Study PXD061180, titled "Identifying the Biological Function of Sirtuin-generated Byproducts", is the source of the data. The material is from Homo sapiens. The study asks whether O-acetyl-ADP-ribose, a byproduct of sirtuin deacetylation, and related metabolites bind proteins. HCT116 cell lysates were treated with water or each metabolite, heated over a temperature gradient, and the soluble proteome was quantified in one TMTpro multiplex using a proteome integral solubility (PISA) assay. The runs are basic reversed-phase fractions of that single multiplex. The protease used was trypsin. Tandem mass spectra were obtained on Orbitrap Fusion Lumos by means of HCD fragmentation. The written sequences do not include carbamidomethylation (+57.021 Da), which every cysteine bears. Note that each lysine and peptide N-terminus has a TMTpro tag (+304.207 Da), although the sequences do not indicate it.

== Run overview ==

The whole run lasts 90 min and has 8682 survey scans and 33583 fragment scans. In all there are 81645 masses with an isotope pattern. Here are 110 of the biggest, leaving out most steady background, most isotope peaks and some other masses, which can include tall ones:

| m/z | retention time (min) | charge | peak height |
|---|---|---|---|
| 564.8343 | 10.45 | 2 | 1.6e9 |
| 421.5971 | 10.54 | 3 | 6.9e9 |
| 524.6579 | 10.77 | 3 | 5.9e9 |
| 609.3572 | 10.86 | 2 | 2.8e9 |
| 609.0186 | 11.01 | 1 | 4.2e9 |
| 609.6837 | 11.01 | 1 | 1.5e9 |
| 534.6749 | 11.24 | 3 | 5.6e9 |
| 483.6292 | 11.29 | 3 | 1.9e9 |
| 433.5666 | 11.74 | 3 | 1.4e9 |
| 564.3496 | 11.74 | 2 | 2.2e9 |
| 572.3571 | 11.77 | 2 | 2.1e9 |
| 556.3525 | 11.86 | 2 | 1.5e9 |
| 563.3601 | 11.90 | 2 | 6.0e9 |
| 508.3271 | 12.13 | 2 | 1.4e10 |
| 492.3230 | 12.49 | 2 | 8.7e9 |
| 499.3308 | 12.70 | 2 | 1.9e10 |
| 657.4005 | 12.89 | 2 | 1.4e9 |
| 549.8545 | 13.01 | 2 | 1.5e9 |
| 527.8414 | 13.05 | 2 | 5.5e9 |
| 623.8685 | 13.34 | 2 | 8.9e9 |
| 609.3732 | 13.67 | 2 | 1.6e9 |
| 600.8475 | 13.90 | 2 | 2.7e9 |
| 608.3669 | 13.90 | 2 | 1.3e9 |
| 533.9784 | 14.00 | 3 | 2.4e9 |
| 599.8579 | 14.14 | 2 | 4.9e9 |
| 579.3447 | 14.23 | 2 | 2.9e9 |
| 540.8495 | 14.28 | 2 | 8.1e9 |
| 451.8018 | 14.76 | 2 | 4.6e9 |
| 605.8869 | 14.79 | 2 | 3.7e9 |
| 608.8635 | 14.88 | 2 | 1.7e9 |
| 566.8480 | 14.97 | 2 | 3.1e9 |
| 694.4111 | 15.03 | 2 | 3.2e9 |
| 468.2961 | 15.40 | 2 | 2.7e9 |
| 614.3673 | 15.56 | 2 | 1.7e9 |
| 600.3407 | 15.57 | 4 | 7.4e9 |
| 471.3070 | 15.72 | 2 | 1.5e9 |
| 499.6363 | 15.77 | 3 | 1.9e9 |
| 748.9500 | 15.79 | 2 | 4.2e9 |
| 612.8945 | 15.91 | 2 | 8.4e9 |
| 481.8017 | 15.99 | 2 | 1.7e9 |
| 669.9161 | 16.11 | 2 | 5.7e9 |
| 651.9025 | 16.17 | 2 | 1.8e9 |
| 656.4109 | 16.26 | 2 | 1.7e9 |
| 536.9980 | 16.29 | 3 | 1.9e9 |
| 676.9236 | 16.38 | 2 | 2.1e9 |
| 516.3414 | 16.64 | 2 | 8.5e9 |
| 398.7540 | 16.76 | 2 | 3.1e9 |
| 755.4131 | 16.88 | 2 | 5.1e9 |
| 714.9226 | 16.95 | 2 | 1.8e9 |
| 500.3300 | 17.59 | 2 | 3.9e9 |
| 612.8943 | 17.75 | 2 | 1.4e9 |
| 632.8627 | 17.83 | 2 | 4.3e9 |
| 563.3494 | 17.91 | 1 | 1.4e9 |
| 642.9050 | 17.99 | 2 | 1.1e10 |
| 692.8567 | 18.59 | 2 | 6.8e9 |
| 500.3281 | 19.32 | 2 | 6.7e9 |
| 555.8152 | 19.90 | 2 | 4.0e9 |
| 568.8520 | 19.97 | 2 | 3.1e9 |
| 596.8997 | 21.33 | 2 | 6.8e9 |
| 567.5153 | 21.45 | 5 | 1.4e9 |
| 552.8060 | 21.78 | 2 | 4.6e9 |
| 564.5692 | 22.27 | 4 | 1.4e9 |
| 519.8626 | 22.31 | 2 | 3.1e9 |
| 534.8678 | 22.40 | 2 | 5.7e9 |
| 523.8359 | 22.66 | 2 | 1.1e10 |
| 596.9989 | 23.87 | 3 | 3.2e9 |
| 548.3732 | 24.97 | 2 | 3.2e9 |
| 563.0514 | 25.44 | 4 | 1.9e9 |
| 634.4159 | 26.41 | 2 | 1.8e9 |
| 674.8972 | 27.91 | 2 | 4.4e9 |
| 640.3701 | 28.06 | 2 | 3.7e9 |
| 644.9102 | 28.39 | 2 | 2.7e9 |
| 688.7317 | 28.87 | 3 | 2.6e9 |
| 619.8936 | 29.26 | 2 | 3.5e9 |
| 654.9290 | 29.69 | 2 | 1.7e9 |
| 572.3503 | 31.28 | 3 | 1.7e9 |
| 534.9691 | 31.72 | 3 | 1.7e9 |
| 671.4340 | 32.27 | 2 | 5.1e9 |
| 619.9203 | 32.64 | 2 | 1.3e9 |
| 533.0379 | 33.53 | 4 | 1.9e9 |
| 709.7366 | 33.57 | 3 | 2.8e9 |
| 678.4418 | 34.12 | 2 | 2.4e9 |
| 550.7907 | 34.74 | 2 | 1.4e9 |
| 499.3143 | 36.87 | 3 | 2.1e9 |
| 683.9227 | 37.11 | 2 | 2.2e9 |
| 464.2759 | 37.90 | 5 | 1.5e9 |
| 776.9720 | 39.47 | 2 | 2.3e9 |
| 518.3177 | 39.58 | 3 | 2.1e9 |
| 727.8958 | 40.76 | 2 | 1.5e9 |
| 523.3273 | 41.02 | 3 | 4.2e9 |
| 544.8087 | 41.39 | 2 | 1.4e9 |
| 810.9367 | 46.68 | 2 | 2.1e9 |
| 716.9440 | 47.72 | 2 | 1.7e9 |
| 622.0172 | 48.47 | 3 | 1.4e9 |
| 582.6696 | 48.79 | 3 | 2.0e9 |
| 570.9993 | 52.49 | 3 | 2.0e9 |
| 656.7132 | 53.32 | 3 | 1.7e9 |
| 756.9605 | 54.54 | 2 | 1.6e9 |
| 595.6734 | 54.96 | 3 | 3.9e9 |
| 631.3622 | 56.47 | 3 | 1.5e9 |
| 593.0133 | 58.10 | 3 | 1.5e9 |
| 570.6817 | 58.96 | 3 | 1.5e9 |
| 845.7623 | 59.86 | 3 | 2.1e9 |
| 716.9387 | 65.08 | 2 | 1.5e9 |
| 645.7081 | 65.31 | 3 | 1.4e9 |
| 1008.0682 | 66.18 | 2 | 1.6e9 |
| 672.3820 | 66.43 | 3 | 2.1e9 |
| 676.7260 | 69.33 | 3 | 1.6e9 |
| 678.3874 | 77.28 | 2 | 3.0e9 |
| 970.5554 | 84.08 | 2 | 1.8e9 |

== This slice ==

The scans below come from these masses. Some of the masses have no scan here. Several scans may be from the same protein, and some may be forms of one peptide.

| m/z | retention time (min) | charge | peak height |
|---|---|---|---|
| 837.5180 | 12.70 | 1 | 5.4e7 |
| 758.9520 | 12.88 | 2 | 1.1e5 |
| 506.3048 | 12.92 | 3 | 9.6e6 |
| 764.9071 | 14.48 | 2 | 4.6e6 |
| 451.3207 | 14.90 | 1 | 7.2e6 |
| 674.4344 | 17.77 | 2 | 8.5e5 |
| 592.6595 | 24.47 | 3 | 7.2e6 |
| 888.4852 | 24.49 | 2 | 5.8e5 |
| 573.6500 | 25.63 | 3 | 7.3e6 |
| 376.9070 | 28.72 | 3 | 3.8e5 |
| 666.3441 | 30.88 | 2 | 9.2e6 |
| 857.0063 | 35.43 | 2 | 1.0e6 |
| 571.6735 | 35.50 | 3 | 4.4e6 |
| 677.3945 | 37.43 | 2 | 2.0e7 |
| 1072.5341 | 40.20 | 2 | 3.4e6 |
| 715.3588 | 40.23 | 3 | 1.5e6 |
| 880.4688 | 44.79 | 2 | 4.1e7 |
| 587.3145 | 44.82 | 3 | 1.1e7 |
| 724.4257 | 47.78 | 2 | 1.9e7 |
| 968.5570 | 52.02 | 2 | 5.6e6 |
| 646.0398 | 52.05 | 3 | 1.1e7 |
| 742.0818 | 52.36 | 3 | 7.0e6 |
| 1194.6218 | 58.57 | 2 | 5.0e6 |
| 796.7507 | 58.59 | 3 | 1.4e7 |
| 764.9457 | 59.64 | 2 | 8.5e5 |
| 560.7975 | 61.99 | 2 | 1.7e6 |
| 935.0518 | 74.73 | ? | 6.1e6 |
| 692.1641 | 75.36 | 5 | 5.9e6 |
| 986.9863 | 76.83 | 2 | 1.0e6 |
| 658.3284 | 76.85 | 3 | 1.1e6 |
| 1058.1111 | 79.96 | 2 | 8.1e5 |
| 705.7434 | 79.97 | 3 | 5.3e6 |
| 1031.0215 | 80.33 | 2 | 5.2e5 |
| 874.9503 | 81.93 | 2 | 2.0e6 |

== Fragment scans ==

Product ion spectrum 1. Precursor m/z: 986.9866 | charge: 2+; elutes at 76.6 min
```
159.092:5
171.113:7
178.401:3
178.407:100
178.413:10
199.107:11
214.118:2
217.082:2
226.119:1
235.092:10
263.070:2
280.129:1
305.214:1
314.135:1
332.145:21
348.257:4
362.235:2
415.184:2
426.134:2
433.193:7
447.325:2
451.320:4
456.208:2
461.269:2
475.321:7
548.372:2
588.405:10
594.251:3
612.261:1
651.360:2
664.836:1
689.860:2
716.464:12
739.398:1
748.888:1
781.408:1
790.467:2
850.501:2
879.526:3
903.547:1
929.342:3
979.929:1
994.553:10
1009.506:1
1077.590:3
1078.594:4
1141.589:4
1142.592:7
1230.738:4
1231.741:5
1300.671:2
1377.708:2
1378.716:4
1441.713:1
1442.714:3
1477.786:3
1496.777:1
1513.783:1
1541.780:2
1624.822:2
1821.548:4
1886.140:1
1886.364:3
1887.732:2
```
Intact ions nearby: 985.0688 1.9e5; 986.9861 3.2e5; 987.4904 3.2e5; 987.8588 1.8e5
Likeliest peptide: GILQYDM(+15.99)WNVTPTD
ID confidence: high, 99%
Labelled peaks:
mz,ion
159.092,immonium W
217.082,y2-H2O
235.092,y2
305.214,intact tag
314.135,y3-H2O
332.145,y3
362.235,b1
415.184,y4-H2O
426.134,int YDM(+15.99)
433.193,y4
447.325,a2
475.321,b2
588.405,b3
716.464,b4
879.526,b5
994.553,b6
1077.590,b7-CH4SO
1141.589,b7
1377.708,b9-CH4SO
1441.713,b9

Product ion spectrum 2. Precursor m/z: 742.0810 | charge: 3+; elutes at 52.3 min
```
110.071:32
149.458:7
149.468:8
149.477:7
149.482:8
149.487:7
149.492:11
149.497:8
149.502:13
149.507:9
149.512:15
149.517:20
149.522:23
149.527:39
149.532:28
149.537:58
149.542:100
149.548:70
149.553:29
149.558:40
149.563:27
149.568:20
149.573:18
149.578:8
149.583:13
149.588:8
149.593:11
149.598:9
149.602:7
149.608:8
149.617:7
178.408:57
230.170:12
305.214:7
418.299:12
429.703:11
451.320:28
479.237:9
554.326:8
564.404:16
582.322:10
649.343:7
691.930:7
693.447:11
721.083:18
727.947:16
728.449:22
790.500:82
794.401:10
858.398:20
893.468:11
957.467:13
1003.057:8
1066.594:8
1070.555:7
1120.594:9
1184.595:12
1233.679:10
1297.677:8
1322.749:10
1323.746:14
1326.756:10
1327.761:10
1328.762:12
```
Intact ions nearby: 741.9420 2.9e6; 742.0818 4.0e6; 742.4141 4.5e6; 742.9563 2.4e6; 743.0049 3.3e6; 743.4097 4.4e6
Likeliest peptide: GGYM(+15.99)EVINLHPEIK
ID confidence: high, 99%
Labelled peaks:
mz,ion
110.071,immonium H
305.214,intact tag
451.320,y1
554.326,a3
564.404,y2
582.322,b3
693.447,y3
790.500,y4
794.401,b5-CH4SO
858.398,b5
893.468,b6-CH4SO
957.467,b6
1070.555,b7
1120.594,b8-CH4SO
1184.595,b8
1233.679,b9-CH4SO
1297.677,b9

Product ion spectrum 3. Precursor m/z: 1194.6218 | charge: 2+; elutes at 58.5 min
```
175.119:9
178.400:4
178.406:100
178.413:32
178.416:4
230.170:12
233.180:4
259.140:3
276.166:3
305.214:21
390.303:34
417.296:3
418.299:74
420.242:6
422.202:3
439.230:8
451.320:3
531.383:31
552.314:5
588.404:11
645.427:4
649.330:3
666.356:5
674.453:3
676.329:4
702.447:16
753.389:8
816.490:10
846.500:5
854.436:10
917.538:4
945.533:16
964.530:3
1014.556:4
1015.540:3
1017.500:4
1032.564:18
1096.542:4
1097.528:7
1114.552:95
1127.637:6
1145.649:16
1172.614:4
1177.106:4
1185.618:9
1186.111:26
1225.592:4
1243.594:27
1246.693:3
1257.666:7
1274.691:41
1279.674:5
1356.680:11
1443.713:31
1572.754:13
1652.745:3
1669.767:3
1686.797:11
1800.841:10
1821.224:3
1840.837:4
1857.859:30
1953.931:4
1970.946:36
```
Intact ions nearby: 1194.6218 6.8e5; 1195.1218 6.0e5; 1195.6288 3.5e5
Likeliest peptide: ILGNNESIEPYTSNIYTR
ID confidence: high, 99%
Labelled peaks:
mz,ion
175.119,y1
259.140,y2-NH3
276.166,y2
305.214,intact tag
390.303,a1
418.299,b1
422.202,y3-NH3
439.230,y3
531.383,b2
552.314,y4
588.404,b3
649.330,y5-NH3
666.356,y5
674.453,a4
676.329,int PYTSNI
702.447,b4
753.389,y6
816.490,b5
854.436,y7
917.538,a6
945.533,b6
1014.556,b7-H2O
1015.540,b7-NH3
1017.500,y8
1032.564,b7
1096.542,y9-H2O
1097.528,y9-NH3
1114.552,y9
1127.637,b8-H2O
1145.649,b8
1185.618,parent-H2O²⁺
1186.111,parent-NH3²⁺
1225.592,y10-H2O
1243.594,y10
1246.693,a9
1257.666,b9-NH3
1274.691,b9
1356.680,y11
1443.713,y12
1572.754,y13
1669.767,y14-NH3
1686.797,y14
1800.841,y15
1840.837,y16-NH3
1857.859,y16
1953.931,y17-NH3
1970.946,y17

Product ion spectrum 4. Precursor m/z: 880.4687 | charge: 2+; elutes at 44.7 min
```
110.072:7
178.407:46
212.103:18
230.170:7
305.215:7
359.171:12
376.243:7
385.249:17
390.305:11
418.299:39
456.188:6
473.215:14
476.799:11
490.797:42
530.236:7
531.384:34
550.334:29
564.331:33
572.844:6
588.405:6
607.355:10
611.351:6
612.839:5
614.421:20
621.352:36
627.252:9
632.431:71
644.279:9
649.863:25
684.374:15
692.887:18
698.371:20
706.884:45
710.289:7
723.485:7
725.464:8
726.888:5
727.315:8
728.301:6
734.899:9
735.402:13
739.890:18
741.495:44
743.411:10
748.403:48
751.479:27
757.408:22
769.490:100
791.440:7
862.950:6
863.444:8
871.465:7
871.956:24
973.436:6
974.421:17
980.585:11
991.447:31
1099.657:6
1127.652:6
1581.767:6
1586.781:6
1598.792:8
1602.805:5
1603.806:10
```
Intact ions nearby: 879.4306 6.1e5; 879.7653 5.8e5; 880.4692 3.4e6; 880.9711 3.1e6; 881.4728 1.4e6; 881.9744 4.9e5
Likeliest peptide: IITHPNFNGNTLD
ID confidence: high, 99%
Labelled peaks:
mz,ion
110.072,immonium H
212.103,int PN
305.215,intact tag
359.171,int PNF
390.305,a1
418.299,b1
473.215,int PNFN
490.797,b6²⁺
530.236,int PNFNG
531.384,b2
564.331,b7²⁺
612.839,b8-NH3²⁺
614.421,b3-H2O
621.352,b8²⁺
632.431,b3
644.279,int PNFNGN
649.863,b9²⁺
698.371,b10-NH3²⁺
706.884,b10²⁺
741.495,a4
748.403,b11-H2O²⁺
751.479,b4-H2O
757.408,b11²⁺
769.490,b4
871.465,parent-H2O²⁺
871.956,parent-NH3²⁺
973.436,y9-H2O
974.421,y9-NH3
980.585,b6
991.447,y9
1099.657,a7
1127.652,b7

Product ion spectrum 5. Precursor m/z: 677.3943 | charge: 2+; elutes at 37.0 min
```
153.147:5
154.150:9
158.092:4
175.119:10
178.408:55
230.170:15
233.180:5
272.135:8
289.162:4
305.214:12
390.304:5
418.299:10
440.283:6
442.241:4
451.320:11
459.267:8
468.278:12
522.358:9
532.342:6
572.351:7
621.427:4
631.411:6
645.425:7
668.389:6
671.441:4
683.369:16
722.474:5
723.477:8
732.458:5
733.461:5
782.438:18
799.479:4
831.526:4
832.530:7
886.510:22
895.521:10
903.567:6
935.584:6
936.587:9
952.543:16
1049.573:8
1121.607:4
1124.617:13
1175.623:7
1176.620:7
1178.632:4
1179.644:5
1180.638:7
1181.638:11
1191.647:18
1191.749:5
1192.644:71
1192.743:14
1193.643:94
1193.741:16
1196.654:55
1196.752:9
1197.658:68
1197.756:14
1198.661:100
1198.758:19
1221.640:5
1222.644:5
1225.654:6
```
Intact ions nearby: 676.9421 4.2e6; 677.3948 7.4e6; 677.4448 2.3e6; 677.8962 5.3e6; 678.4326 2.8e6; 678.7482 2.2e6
Likeliest peptide: YSQVLGLGGR
ID confidence: high, 99%
Labelled peaks:
mz,ion
158.092,y1-NH3
175.119,y1
272.135,y3-NH3
289.162,y3
305.214,intact tag
440.283,a1
442.241,y5-NH3
459.267,y5
468.278,b1
572.351,y6
668.389,parent-H2O²⁺
683.369,b3
782.438,b4
799.479,y8
886.510,y9
895.521,b5
952.543,b6
Probable second peptide in the scan: INVTVAK/2 at m/z 676.94, with y1 451.320, y2 522.358, b2 532.342, y3 621.427, b3 631.411, y4 722.474, b4 732.458, b5 831.526, y6 935.584

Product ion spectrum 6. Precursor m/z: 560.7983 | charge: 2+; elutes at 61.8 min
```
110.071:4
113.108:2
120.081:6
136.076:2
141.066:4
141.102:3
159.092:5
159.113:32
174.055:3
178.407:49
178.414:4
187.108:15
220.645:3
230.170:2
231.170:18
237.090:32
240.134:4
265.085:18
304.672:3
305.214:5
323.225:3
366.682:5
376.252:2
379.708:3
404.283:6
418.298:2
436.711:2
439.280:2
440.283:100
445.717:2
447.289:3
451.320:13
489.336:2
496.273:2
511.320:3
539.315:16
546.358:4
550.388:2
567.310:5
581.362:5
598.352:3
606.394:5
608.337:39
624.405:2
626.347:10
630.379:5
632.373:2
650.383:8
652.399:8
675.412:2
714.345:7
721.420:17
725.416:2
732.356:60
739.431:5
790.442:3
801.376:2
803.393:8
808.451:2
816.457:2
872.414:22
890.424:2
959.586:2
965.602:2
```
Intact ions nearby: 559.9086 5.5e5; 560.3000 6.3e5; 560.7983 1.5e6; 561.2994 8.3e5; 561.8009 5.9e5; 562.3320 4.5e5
Likeliest peptide: no confident match

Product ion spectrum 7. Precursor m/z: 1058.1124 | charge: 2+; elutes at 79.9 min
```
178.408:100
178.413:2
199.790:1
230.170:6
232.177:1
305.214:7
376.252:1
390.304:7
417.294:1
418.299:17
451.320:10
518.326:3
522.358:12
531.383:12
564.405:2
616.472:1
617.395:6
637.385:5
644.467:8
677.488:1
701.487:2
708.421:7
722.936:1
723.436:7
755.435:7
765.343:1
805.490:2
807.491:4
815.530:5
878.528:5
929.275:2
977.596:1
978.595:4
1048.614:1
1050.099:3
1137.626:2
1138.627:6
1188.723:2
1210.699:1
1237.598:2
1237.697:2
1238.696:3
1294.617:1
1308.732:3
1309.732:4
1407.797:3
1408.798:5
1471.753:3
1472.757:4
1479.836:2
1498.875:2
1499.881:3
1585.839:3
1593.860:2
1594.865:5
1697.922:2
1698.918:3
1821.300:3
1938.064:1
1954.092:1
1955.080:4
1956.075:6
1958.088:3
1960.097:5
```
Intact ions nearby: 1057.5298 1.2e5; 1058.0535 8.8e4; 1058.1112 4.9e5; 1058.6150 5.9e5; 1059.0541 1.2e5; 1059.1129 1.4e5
Likeliest peptide: ILLGNYCVAVADAK
ID confidence: high, 99%
Labelled peaks:
mz,ion
305.214,intact tag
390.304,a1
418.299,b1
451.320,y1
522.358,y2
531.383,b2
616.472,a3
637.385,y3
644.467,b3
701.487,b4
708.421,y4
807.491,y5
815.530,b5
878.528,y6
977.596,y7
978.595,b6
1137.626,y8
1138.627,b7
1237.697,b8
1238.696,b8+i
1308.732,b9
1309.732,b9+i
1407.797,b10
1408.798,b10+i
1471.753,y11
1472.757,y11+i
1593.860,b12
1697.922,y13
1698.918,y13+i

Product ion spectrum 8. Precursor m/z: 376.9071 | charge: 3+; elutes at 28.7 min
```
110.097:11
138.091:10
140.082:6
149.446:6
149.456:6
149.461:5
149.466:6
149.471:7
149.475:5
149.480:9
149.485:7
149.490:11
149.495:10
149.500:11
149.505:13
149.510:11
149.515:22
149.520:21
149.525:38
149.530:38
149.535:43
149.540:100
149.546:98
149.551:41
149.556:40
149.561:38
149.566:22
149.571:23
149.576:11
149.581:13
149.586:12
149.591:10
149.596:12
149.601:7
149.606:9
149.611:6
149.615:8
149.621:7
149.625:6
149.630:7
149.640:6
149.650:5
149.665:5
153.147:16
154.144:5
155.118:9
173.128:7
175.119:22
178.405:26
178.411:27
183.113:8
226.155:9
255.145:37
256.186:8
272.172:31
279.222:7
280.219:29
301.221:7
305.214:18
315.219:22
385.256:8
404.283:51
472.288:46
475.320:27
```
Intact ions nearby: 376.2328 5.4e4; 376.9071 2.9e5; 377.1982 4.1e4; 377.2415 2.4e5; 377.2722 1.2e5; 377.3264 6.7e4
Likeliest peptide: VAT(-18.01)VSLPR
ID confidence: low, 40%
Labelled peaks:
mz,ion
175.119,y1
255.145,y2-NH3
272.172,y2
305.214,intact tag
385.256,y3
404.283,b1
472.288,y4
475.320,b2

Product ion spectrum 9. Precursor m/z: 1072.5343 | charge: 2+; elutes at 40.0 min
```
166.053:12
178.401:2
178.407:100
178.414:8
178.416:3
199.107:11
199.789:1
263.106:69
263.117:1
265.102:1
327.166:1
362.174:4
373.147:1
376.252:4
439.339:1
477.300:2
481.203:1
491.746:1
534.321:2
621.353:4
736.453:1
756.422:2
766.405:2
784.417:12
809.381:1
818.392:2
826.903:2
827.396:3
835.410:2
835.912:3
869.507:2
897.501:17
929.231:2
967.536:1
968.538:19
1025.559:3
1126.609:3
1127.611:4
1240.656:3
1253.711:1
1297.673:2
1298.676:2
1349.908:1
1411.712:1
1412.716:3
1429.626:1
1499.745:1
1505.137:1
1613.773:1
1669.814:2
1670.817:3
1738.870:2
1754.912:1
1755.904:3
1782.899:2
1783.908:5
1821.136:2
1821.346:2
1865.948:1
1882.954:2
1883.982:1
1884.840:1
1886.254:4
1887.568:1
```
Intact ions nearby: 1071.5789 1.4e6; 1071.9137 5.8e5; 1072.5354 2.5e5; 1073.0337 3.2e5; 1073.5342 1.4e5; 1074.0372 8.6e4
Likeliest peptide: ATGSYIAGTNGNSNGLVPM(+15.99)
ID confidence: high, 99%
Labelled peaks:
mz,ion
166.053,y1
199.107,y2-CH4SO
263.106,y2
362.174,y3
373.147,int NGNS
376.252,b1
477.300,b2
534.321,b3
621.353,b4
756.422,a5
766.405,b5-H2O
784.417,b5
869.507,a6
897.501,b6
968.538,b7
1025.559,b8
1126.609,b9
1127.611,b9+i
1240.656,b10
1297.673,b11
1298.676,b11+i
1411.712,b12
1669.814,b15
1670.817,b15+i
1754.912,a16
1782.899,b16
1783.908,b16+i

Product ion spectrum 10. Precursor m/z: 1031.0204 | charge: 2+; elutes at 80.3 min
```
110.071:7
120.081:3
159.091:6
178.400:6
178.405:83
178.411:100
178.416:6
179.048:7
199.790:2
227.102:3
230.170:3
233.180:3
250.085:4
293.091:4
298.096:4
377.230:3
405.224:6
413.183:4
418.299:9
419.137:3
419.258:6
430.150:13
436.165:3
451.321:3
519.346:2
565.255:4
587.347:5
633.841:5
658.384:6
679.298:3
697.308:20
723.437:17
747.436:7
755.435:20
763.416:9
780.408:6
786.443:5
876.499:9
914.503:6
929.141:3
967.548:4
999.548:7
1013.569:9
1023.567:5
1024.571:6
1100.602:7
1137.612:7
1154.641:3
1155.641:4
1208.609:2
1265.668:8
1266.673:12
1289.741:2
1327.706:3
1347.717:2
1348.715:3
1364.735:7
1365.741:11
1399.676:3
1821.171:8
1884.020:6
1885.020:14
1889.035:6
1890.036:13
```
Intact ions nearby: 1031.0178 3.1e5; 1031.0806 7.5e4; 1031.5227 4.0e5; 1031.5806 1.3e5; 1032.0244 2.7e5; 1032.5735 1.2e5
Likeliest peptide: LTEDLFNQVPGIHCN
ID confidence: high, 99%
Labelled peaks:
mz,ion
110.071,immonium H
120.081,immonium F
293.091,y2
418.299,b1
430.150,y3
519.346,b2
697.308,y6
763.416,b4
876.499,b5
1023.567,b6
1024.571,b6+i
1137.612,b7
1265.668,b8
1266.673,b8+i
1347.717,b9-NH3
1348.715,b9-NH3+i
1364.735,b9
1365.741,b9+i

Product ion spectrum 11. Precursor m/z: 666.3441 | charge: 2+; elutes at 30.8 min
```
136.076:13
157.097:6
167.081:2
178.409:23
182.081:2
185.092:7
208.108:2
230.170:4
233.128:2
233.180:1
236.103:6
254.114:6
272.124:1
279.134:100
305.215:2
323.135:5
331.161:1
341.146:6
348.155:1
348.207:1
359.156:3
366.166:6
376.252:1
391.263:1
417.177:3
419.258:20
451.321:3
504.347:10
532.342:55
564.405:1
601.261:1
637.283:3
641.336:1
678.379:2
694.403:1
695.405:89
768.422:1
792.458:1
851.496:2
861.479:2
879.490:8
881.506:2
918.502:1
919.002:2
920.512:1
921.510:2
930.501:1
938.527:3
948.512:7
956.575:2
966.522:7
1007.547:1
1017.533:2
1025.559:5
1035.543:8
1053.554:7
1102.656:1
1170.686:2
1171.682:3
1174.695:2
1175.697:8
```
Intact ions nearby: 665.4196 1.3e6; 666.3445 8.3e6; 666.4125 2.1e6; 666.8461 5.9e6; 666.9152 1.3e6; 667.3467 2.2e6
Likeliest peptide: NLYPSSSPY
ID confidence: high, 99%
Labelled peaks:
mz,ion
136.076,immonium Y
157.097,int PS-CO
167.081,int PS-H2O
182.081,y1
185.092,int PS
254.114,int PSS-H2O
272.124,int PSS
279.134,y2
305.215,intact tag
348.155,y3-H2O
359.156,int PSSS
366.166,y3
391.263,a1
419.258,b1
504.347,a2
532.342,b2
637.283,y6
678.379,b3-NH3
695.405,b3
792.458,b4
851.496,a5
861.479,b5-H2O
879.490,b5
938.527,a6
948.512,b6-H2O
966.522,b6
1025.559,a7
1035.543,b7-H2O
1053.554,b7

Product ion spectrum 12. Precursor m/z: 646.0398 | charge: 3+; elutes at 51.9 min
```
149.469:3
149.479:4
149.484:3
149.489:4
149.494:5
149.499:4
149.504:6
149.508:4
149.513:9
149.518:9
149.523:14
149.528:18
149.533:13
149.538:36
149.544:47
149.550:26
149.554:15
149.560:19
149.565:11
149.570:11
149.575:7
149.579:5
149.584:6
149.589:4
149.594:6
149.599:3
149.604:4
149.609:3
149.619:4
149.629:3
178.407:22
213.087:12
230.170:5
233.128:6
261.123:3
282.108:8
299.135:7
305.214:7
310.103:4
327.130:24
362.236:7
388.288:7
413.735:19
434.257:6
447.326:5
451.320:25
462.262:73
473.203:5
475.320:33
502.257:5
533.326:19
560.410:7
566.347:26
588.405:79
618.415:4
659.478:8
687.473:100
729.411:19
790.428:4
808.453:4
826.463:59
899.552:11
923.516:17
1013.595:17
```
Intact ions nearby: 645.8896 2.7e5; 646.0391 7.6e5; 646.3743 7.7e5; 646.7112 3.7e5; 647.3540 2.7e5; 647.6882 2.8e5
Likeliest peptide: GLIVPDNPPYDK
ID confidence: high, 99%
Labelled peaks:
mz,ion
213.087,int PD
233.128,int PY-CO
261.123,int PY
305.214,intact tag
327.130,int PDN
362.236,b1
413.735,y4²⁺
447.326,a2
451.320,y1
462.262,y5²⁺
473.203,int PPYD
475.320,b2
560.410,a3
566.347,y2
588.405,b3
659.478,a4
687.473,b4
729.411,y3
808.453,y4-H2O
826.463,y4
899.552,b6
923.516,y5
1013.595,b7

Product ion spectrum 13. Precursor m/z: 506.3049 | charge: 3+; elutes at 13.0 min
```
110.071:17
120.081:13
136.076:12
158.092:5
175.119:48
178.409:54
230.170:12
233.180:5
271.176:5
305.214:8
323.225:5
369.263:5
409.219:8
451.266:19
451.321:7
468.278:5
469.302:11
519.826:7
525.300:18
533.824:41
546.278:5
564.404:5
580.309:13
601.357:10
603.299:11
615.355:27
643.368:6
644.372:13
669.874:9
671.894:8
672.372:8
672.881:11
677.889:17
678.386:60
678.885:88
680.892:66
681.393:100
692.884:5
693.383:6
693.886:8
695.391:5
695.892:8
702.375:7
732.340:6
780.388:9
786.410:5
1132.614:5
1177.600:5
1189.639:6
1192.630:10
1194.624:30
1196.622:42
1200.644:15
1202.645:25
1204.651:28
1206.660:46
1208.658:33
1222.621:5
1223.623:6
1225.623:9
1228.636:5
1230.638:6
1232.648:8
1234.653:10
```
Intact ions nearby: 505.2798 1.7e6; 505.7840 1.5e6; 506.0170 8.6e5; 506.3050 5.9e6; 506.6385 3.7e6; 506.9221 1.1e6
Likeliest peptide: KAEEYLR
ID confidence: high, 98%
Labelled peaks:
mz,ion
136.076,immonium Y
158.092,y1-NH3
175.119,y1
271.176,y2-NH3
305.214,intact tag
369.263,b1²⁺
451.266,y3
469.302,b3²⁺
533.824,b4²⁺
580.309,y4
615.355,b5²⁺
671.894,b6²⁺
780.388,y6

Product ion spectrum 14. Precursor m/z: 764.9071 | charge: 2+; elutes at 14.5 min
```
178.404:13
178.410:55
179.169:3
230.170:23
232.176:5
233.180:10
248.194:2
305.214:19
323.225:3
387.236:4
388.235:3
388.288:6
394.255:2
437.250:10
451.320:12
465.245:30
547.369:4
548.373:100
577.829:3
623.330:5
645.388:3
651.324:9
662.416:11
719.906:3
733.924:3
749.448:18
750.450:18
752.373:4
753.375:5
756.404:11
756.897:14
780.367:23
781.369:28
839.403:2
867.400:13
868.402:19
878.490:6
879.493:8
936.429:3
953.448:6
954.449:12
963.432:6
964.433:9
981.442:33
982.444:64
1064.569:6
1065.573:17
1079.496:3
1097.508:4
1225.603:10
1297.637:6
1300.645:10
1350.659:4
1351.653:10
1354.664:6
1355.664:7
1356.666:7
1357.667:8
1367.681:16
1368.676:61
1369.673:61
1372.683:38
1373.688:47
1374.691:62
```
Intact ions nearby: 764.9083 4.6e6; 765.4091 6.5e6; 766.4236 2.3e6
Likeliest peptide: CWESNPK
ID confidence: high, 99%
Labelled peaks:
mz,ion
305.214,intact tag
437.250,a1
451.320,y1
465.245,b1
548.373,y2
623.330,a2
645.388,y3-NH3
651.324,b2
662.416,y3
749.448,y4
752.373,a3
780.367,b3
839.403,a4
867.400,b4
878.490,y5
953.448,a5
963.432,b5-H2O
981.442,b5
1064.569,y6

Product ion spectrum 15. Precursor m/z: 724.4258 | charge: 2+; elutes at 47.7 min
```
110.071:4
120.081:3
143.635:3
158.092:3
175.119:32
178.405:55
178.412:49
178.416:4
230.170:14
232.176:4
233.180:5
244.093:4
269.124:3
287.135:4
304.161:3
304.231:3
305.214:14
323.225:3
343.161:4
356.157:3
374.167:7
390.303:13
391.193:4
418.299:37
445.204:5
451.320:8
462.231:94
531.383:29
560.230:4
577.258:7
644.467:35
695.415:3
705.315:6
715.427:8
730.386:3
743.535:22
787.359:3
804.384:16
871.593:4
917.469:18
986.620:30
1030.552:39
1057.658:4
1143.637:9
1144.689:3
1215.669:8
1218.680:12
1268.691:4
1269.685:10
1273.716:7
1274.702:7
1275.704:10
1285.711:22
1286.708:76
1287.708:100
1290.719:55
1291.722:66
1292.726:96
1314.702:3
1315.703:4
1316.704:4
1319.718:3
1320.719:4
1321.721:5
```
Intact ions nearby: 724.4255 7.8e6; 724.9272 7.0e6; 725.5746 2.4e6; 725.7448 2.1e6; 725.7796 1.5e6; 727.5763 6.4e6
Likeliest peptide: LLIVQDASER
ID confidence: high, 99%
Labelled peaks:
mz,ion
158.092,y1-NH3
175.119,y1
287.135,y2-NH3
304.161,y2
305.214,intact tag
343.161,int VQD
374.167,y3-NH3
390.303,a1
391.193,y3
418.299,b1
445.204,y4-NH3
462.231,y4
531.383,b2
560.230,y5-NH3
577.258,y5
644.467,b3
705.315,y6
715.427,parent-H2O²⁺
743.535,b4
787.359,y7-NH3
804.384,y7
871.593,b5
917.469,y8
986.620,b6
1030.552,y9
1057.658,b7
1144.689,b8

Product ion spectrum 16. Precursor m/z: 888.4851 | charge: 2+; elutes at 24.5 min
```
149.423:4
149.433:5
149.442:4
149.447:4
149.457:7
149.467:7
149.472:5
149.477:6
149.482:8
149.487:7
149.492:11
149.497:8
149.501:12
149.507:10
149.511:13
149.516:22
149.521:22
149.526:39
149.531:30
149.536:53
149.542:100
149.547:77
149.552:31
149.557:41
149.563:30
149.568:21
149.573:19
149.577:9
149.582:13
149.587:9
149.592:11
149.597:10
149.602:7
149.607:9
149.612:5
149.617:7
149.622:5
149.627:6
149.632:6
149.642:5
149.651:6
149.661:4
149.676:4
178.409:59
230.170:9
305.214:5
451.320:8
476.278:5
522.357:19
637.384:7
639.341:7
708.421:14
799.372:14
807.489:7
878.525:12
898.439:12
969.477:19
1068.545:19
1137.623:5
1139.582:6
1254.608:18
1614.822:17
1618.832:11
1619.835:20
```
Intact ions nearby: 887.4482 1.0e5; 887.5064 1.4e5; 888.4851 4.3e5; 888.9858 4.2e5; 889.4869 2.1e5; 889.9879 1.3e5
Compared with scan 7, this peptide measures about 339.25 Da lighter. Shared peaks include scan 7's y1, y2, y3, y4, y5, y6 and y8. Shifted by that mass: scan 7's b5 to 476.278 (b2 here), b6 to 639.341 (b3 here), b7 to 799.372 (b4 here), b8 to 898.439 (b5 here), b9 to 969.477 (b6 here).
Likeliest peptide: GNYCVAVADAK
ID confidence: high, 99%
Labelled peaks:
mz,ion
305.214,intact tag
451.320,y1
476.278,b2
522.357,y2
637.384,y3
639.341,b3
708.421,y4
799.372,b4
807.489,y5
878.525,y6
898.439,b5
969.477,b6
1068.545,b7
1137.623,y8
1139.582,b8
1254.608,b9

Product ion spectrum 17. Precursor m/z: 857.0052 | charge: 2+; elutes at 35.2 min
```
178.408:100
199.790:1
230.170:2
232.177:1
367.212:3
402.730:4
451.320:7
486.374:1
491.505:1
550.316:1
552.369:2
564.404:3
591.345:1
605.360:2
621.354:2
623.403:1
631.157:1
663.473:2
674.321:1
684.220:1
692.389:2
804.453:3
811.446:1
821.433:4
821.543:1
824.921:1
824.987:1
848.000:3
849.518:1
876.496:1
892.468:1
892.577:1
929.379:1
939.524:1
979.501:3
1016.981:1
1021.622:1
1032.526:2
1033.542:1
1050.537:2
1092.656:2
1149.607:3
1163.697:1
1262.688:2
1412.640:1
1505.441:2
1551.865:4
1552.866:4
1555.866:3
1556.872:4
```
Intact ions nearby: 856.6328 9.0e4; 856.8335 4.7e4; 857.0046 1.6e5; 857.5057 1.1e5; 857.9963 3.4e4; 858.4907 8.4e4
Likeliest peptide: SSAAAEASAVLK
ID confidence: high, 99%
Labelled peaks:
mz,ion
451.320,y1
550.316,b3
564.404,y2
621.354,b4
663.473,y3
692.389,b5
821.433,b6
821.543,y5
848.000,parent-H2O²⁺
892.468,b7
892.577,y6
979.501,b8
1021.622,y7
1032.526,b9-H2O
1050.537,b9
1092.656,y8
1149.607,b10
1163.697,y9
1262.688,b11

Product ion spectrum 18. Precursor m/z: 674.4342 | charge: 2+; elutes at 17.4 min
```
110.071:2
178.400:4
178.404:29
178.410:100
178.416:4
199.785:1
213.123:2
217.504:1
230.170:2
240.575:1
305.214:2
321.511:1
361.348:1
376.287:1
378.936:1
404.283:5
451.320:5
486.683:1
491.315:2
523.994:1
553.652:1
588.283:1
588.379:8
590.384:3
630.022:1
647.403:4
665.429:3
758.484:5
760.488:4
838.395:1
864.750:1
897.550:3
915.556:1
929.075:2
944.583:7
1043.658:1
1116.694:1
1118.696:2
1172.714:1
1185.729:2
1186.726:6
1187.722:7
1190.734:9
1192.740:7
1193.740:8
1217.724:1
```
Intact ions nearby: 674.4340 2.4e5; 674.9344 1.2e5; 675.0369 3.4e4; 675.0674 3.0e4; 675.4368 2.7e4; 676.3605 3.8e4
Likeliest peptide: VSVGIHK
ID confidence: high, 98%
Labelled peaks:
mz,ion
110.071,immonium H
305.214,intact tag
376.287,a1
404.283,b1
451.320,y1
491.315,b2
588.379,y2
590.384,b3
647.403,b4
665.429,parent-H2O²⁺
758.484,y4
760.488,b5
897.550,b6
944.583,y6

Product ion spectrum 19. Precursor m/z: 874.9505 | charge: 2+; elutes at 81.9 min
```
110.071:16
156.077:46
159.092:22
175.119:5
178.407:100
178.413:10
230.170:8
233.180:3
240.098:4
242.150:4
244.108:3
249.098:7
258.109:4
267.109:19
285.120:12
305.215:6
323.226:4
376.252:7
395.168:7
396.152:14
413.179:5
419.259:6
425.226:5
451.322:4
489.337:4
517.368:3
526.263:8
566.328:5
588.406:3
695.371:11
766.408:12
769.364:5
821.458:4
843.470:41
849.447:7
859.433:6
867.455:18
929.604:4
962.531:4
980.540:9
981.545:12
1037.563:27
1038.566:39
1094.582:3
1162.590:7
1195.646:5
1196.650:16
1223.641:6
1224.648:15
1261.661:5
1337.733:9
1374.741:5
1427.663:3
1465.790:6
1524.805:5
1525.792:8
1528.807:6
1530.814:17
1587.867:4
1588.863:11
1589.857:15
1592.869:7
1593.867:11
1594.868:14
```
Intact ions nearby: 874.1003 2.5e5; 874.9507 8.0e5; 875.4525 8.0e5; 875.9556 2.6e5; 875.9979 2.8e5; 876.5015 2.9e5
Likeliest peptide: NFEATLGWLQEH
ID confidence: high, 99%
Labelled peaks:
mz,ion
110.071,immonium H
156.077,y1
159.092,immonium W
267.109,y2-H2O
285.120,y2
305.215,intact tag
395.168,y3-H2O
396.152,y3-NH3
413.179,y3
419.259,b1
526.263,y4
566.328,b2
695.371,b3
766.408,b4
769.364,y6
849.447,b5-H2O
867.455,b5
962.531,b6-H2O
980.540,b6
1037.563,b7
1195.646,a8
1223.641,b8

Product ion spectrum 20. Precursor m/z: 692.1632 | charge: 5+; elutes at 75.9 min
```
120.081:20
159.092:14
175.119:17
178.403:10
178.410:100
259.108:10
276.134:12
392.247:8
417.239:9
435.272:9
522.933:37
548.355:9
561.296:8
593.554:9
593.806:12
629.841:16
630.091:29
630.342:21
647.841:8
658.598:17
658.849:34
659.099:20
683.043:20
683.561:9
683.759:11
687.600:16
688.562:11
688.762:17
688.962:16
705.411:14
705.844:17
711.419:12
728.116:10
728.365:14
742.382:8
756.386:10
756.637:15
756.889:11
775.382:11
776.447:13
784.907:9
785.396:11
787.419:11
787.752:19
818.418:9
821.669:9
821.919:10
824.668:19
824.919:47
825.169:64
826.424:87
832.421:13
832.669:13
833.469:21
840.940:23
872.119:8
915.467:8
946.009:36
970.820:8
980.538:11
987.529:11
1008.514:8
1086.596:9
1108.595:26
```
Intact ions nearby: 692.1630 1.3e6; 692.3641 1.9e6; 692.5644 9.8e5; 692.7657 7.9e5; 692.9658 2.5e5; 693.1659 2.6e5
Likeliest peptide: SFGTEDRPTDRPIPPRDEVFEYIIFR
ID confidence: high, 99%
Labelled peaks:
mz,ion
120.081,immonium F
175.119,y1
392.247,b1
435.272,y3
522.933,b11³⁺
548.355,y4
683.043,y16³⁺
688.562,parent-H2O⁵⁺
688.762,parent-NH3⁵⁺
688.962,parent-NH3⁵⁺+i
705.844,b10²⁺
711.419,y5
775.382,b11-NH3²⁺
787.419,y19³⁺
787.752,y19³⁺+i
826.424,b5
832.421,b12²⁺
840.940,y13²⁺
946.009,y15²⁺
987.529,y7
1086.596,y8

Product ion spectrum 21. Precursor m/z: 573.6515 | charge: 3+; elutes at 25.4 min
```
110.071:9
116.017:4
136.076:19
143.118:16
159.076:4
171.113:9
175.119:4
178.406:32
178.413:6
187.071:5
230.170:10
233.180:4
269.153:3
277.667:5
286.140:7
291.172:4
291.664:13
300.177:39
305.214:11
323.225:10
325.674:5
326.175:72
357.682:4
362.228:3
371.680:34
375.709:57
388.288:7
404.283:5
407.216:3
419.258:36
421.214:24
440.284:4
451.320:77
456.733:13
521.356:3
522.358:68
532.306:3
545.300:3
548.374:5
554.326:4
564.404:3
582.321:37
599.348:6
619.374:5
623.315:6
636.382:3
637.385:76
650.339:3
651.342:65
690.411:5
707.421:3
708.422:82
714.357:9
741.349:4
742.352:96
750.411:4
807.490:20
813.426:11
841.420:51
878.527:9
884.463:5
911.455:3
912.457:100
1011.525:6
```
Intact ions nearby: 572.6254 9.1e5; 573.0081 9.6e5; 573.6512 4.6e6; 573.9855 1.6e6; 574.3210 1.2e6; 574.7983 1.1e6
Compared with scan 16, the neutral mass is about 57.02 Da lighter. Shared peaks include that scan's y1, y2, y3, y4, y5 and y6. Shifted by that mass: scan 16's b2 to 419.258 (b1 here), b3 to 582.321 (b2 here), b4 to 742.352 (b3 here), b5 to 841.420 (b4 here), b6 to 912.457 (b5 here).
Likeliest peptide: NYCVAVADAK
ID confidence: high, 99%
Labelled peaks:
mz,ion
136.076,immonium Y
143.118,int VA-CO
159.076,int AD-CO
171.113,int VA
187.071,int AD
286.140,int VAD
305.214,intact tag
419.258,b1
451.320,y1
522.358,y2
554.326,a2
582.321,b2
619.374,y3-H2O
637.385,y3
690.411,y4-H2O
708.422,y4
714.357,a3
742.352,b3
807.490,y5
813.426,a4
841.420,b4
878.527,y6
884.463,a5
912.457,b5
1011.525,b6

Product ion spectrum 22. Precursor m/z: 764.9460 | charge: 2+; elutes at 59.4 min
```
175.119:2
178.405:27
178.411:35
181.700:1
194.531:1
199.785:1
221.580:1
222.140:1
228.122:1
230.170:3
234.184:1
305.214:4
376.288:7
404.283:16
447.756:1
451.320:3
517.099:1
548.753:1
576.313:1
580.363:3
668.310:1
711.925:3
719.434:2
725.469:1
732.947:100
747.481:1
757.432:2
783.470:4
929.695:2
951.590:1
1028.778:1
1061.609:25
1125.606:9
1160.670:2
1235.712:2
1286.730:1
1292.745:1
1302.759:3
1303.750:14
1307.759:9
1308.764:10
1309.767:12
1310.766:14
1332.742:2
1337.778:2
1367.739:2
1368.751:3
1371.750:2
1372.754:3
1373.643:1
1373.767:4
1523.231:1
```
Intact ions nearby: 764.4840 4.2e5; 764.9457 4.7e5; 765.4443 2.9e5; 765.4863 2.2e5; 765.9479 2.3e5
Likeliest peptide: not identified

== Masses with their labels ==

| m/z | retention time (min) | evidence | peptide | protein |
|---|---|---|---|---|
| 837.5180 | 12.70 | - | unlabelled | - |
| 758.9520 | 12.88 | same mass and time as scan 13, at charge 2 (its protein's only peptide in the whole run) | KAEEYLR | ORC6 (rests on one peptide) |
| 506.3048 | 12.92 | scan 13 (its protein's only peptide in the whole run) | KAEEYLR | ORC6 (rests on one peptide) |
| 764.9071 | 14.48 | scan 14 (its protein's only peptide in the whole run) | CWESNPK | HEXB (rests on one peptide) |
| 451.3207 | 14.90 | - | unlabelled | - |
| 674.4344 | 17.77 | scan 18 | VSVGIHK | RRM1 |
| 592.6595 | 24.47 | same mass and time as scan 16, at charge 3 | GNYCVAVADAK | SUGT1 |
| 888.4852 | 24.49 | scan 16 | GNYCVAVADAK | SUGT1 |
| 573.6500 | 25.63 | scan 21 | NYCVAVADAK | SUGT1 |
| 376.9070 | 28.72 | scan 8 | VAT(-18.01)VSLPR (only a guess) | Trypsin (P00761) of Sus scrofa, a contaminant, if the peptide is right |
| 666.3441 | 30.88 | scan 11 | NLYPSSSPY | SUGT1 |
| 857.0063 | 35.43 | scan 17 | SSAAAEASAVLK | GPT2 |
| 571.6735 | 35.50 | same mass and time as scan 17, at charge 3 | SSAAAEASAVLK | GPT2 |
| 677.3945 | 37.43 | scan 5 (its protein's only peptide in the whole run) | YSQVLGLGGR | XRCC1 (rests on one peptide) |
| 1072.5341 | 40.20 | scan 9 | ATGSYIAGTNGNSNGLVPM(+15.99) | RRM1 |
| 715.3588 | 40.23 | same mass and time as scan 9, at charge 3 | ATGSYIAGTNGNSNGLVPM(+15.99) | RRM1 |
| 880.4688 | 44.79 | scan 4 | IITHPNFNGNTLD | Trypsin (P00761) of Sus scrofa, a contaminant |
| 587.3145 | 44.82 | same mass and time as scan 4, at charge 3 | IITHPNFNGNTLD | Trypsin (P00761) of Sus scrofa, a contaminant |
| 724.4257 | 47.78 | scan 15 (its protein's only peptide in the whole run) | LLIVQDASER | STARD3NL (rests on one peptide) |
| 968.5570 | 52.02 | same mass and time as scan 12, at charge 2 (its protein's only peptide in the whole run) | GLIVPDNPPYDK | UBE2L3 (rests on one peptide) |
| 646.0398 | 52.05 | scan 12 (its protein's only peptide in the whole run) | GLIVPDNPPYDK | UBE2L3 (rests on one peptide) |
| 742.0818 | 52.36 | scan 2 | GGYM(+15.99)EVINLHPEIK | GPT2 |
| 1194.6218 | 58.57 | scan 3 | ILGNNESIEPYTSNIYTR | RRM1 |
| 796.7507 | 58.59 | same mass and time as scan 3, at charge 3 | ILGNNESIEPYTSNIYTR | RRM1 |
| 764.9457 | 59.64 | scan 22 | unlabelled | - |
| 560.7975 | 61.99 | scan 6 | unlabelled | - |
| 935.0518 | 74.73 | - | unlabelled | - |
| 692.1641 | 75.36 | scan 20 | SFGTEDRPTDRPIPPRDEVFEYIIFR | LSM14A |
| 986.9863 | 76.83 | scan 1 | GILQYDM(+15.99)WNVTPTD | RRM1 |
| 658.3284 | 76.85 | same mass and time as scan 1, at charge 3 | GILQYDM(+15.99)WNVTPTD | RRM1 |
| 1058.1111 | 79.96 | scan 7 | ILLGNYCVAVADAK | SUGT1 |
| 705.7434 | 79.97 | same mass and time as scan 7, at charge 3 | ILLGNYCVAVADAK | SUGT1 |
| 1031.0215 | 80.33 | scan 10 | LTEDLFNQVPGIHCN | GPT2 |
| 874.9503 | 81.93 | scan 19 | NFEATLGWLQEH | LARS1 |

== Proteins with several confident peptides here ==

- Scans 1, 3, 9 and 18: 4 peptides of Ribonucleoside-diphosphate reductase large subunit (RRM1, P23921). These scans cover residues 174-180, 257-275, 564-577 and 610-627 of its 792 residues.
- Scans 2, 10 and 17: 3 peptides of Alanine aminotransferase 2 (GPT2, Q8TD30). These scans cover residues 25-36, 351-364 and 419-433 of its 523 residues.
- Scans 7, 11, 16 and 21: 4 peptides of Protein SGT1 homolog (SUGT1, Q9Y2Z0). These scans cover residues 56-69 and 275-283 of its 365 residues.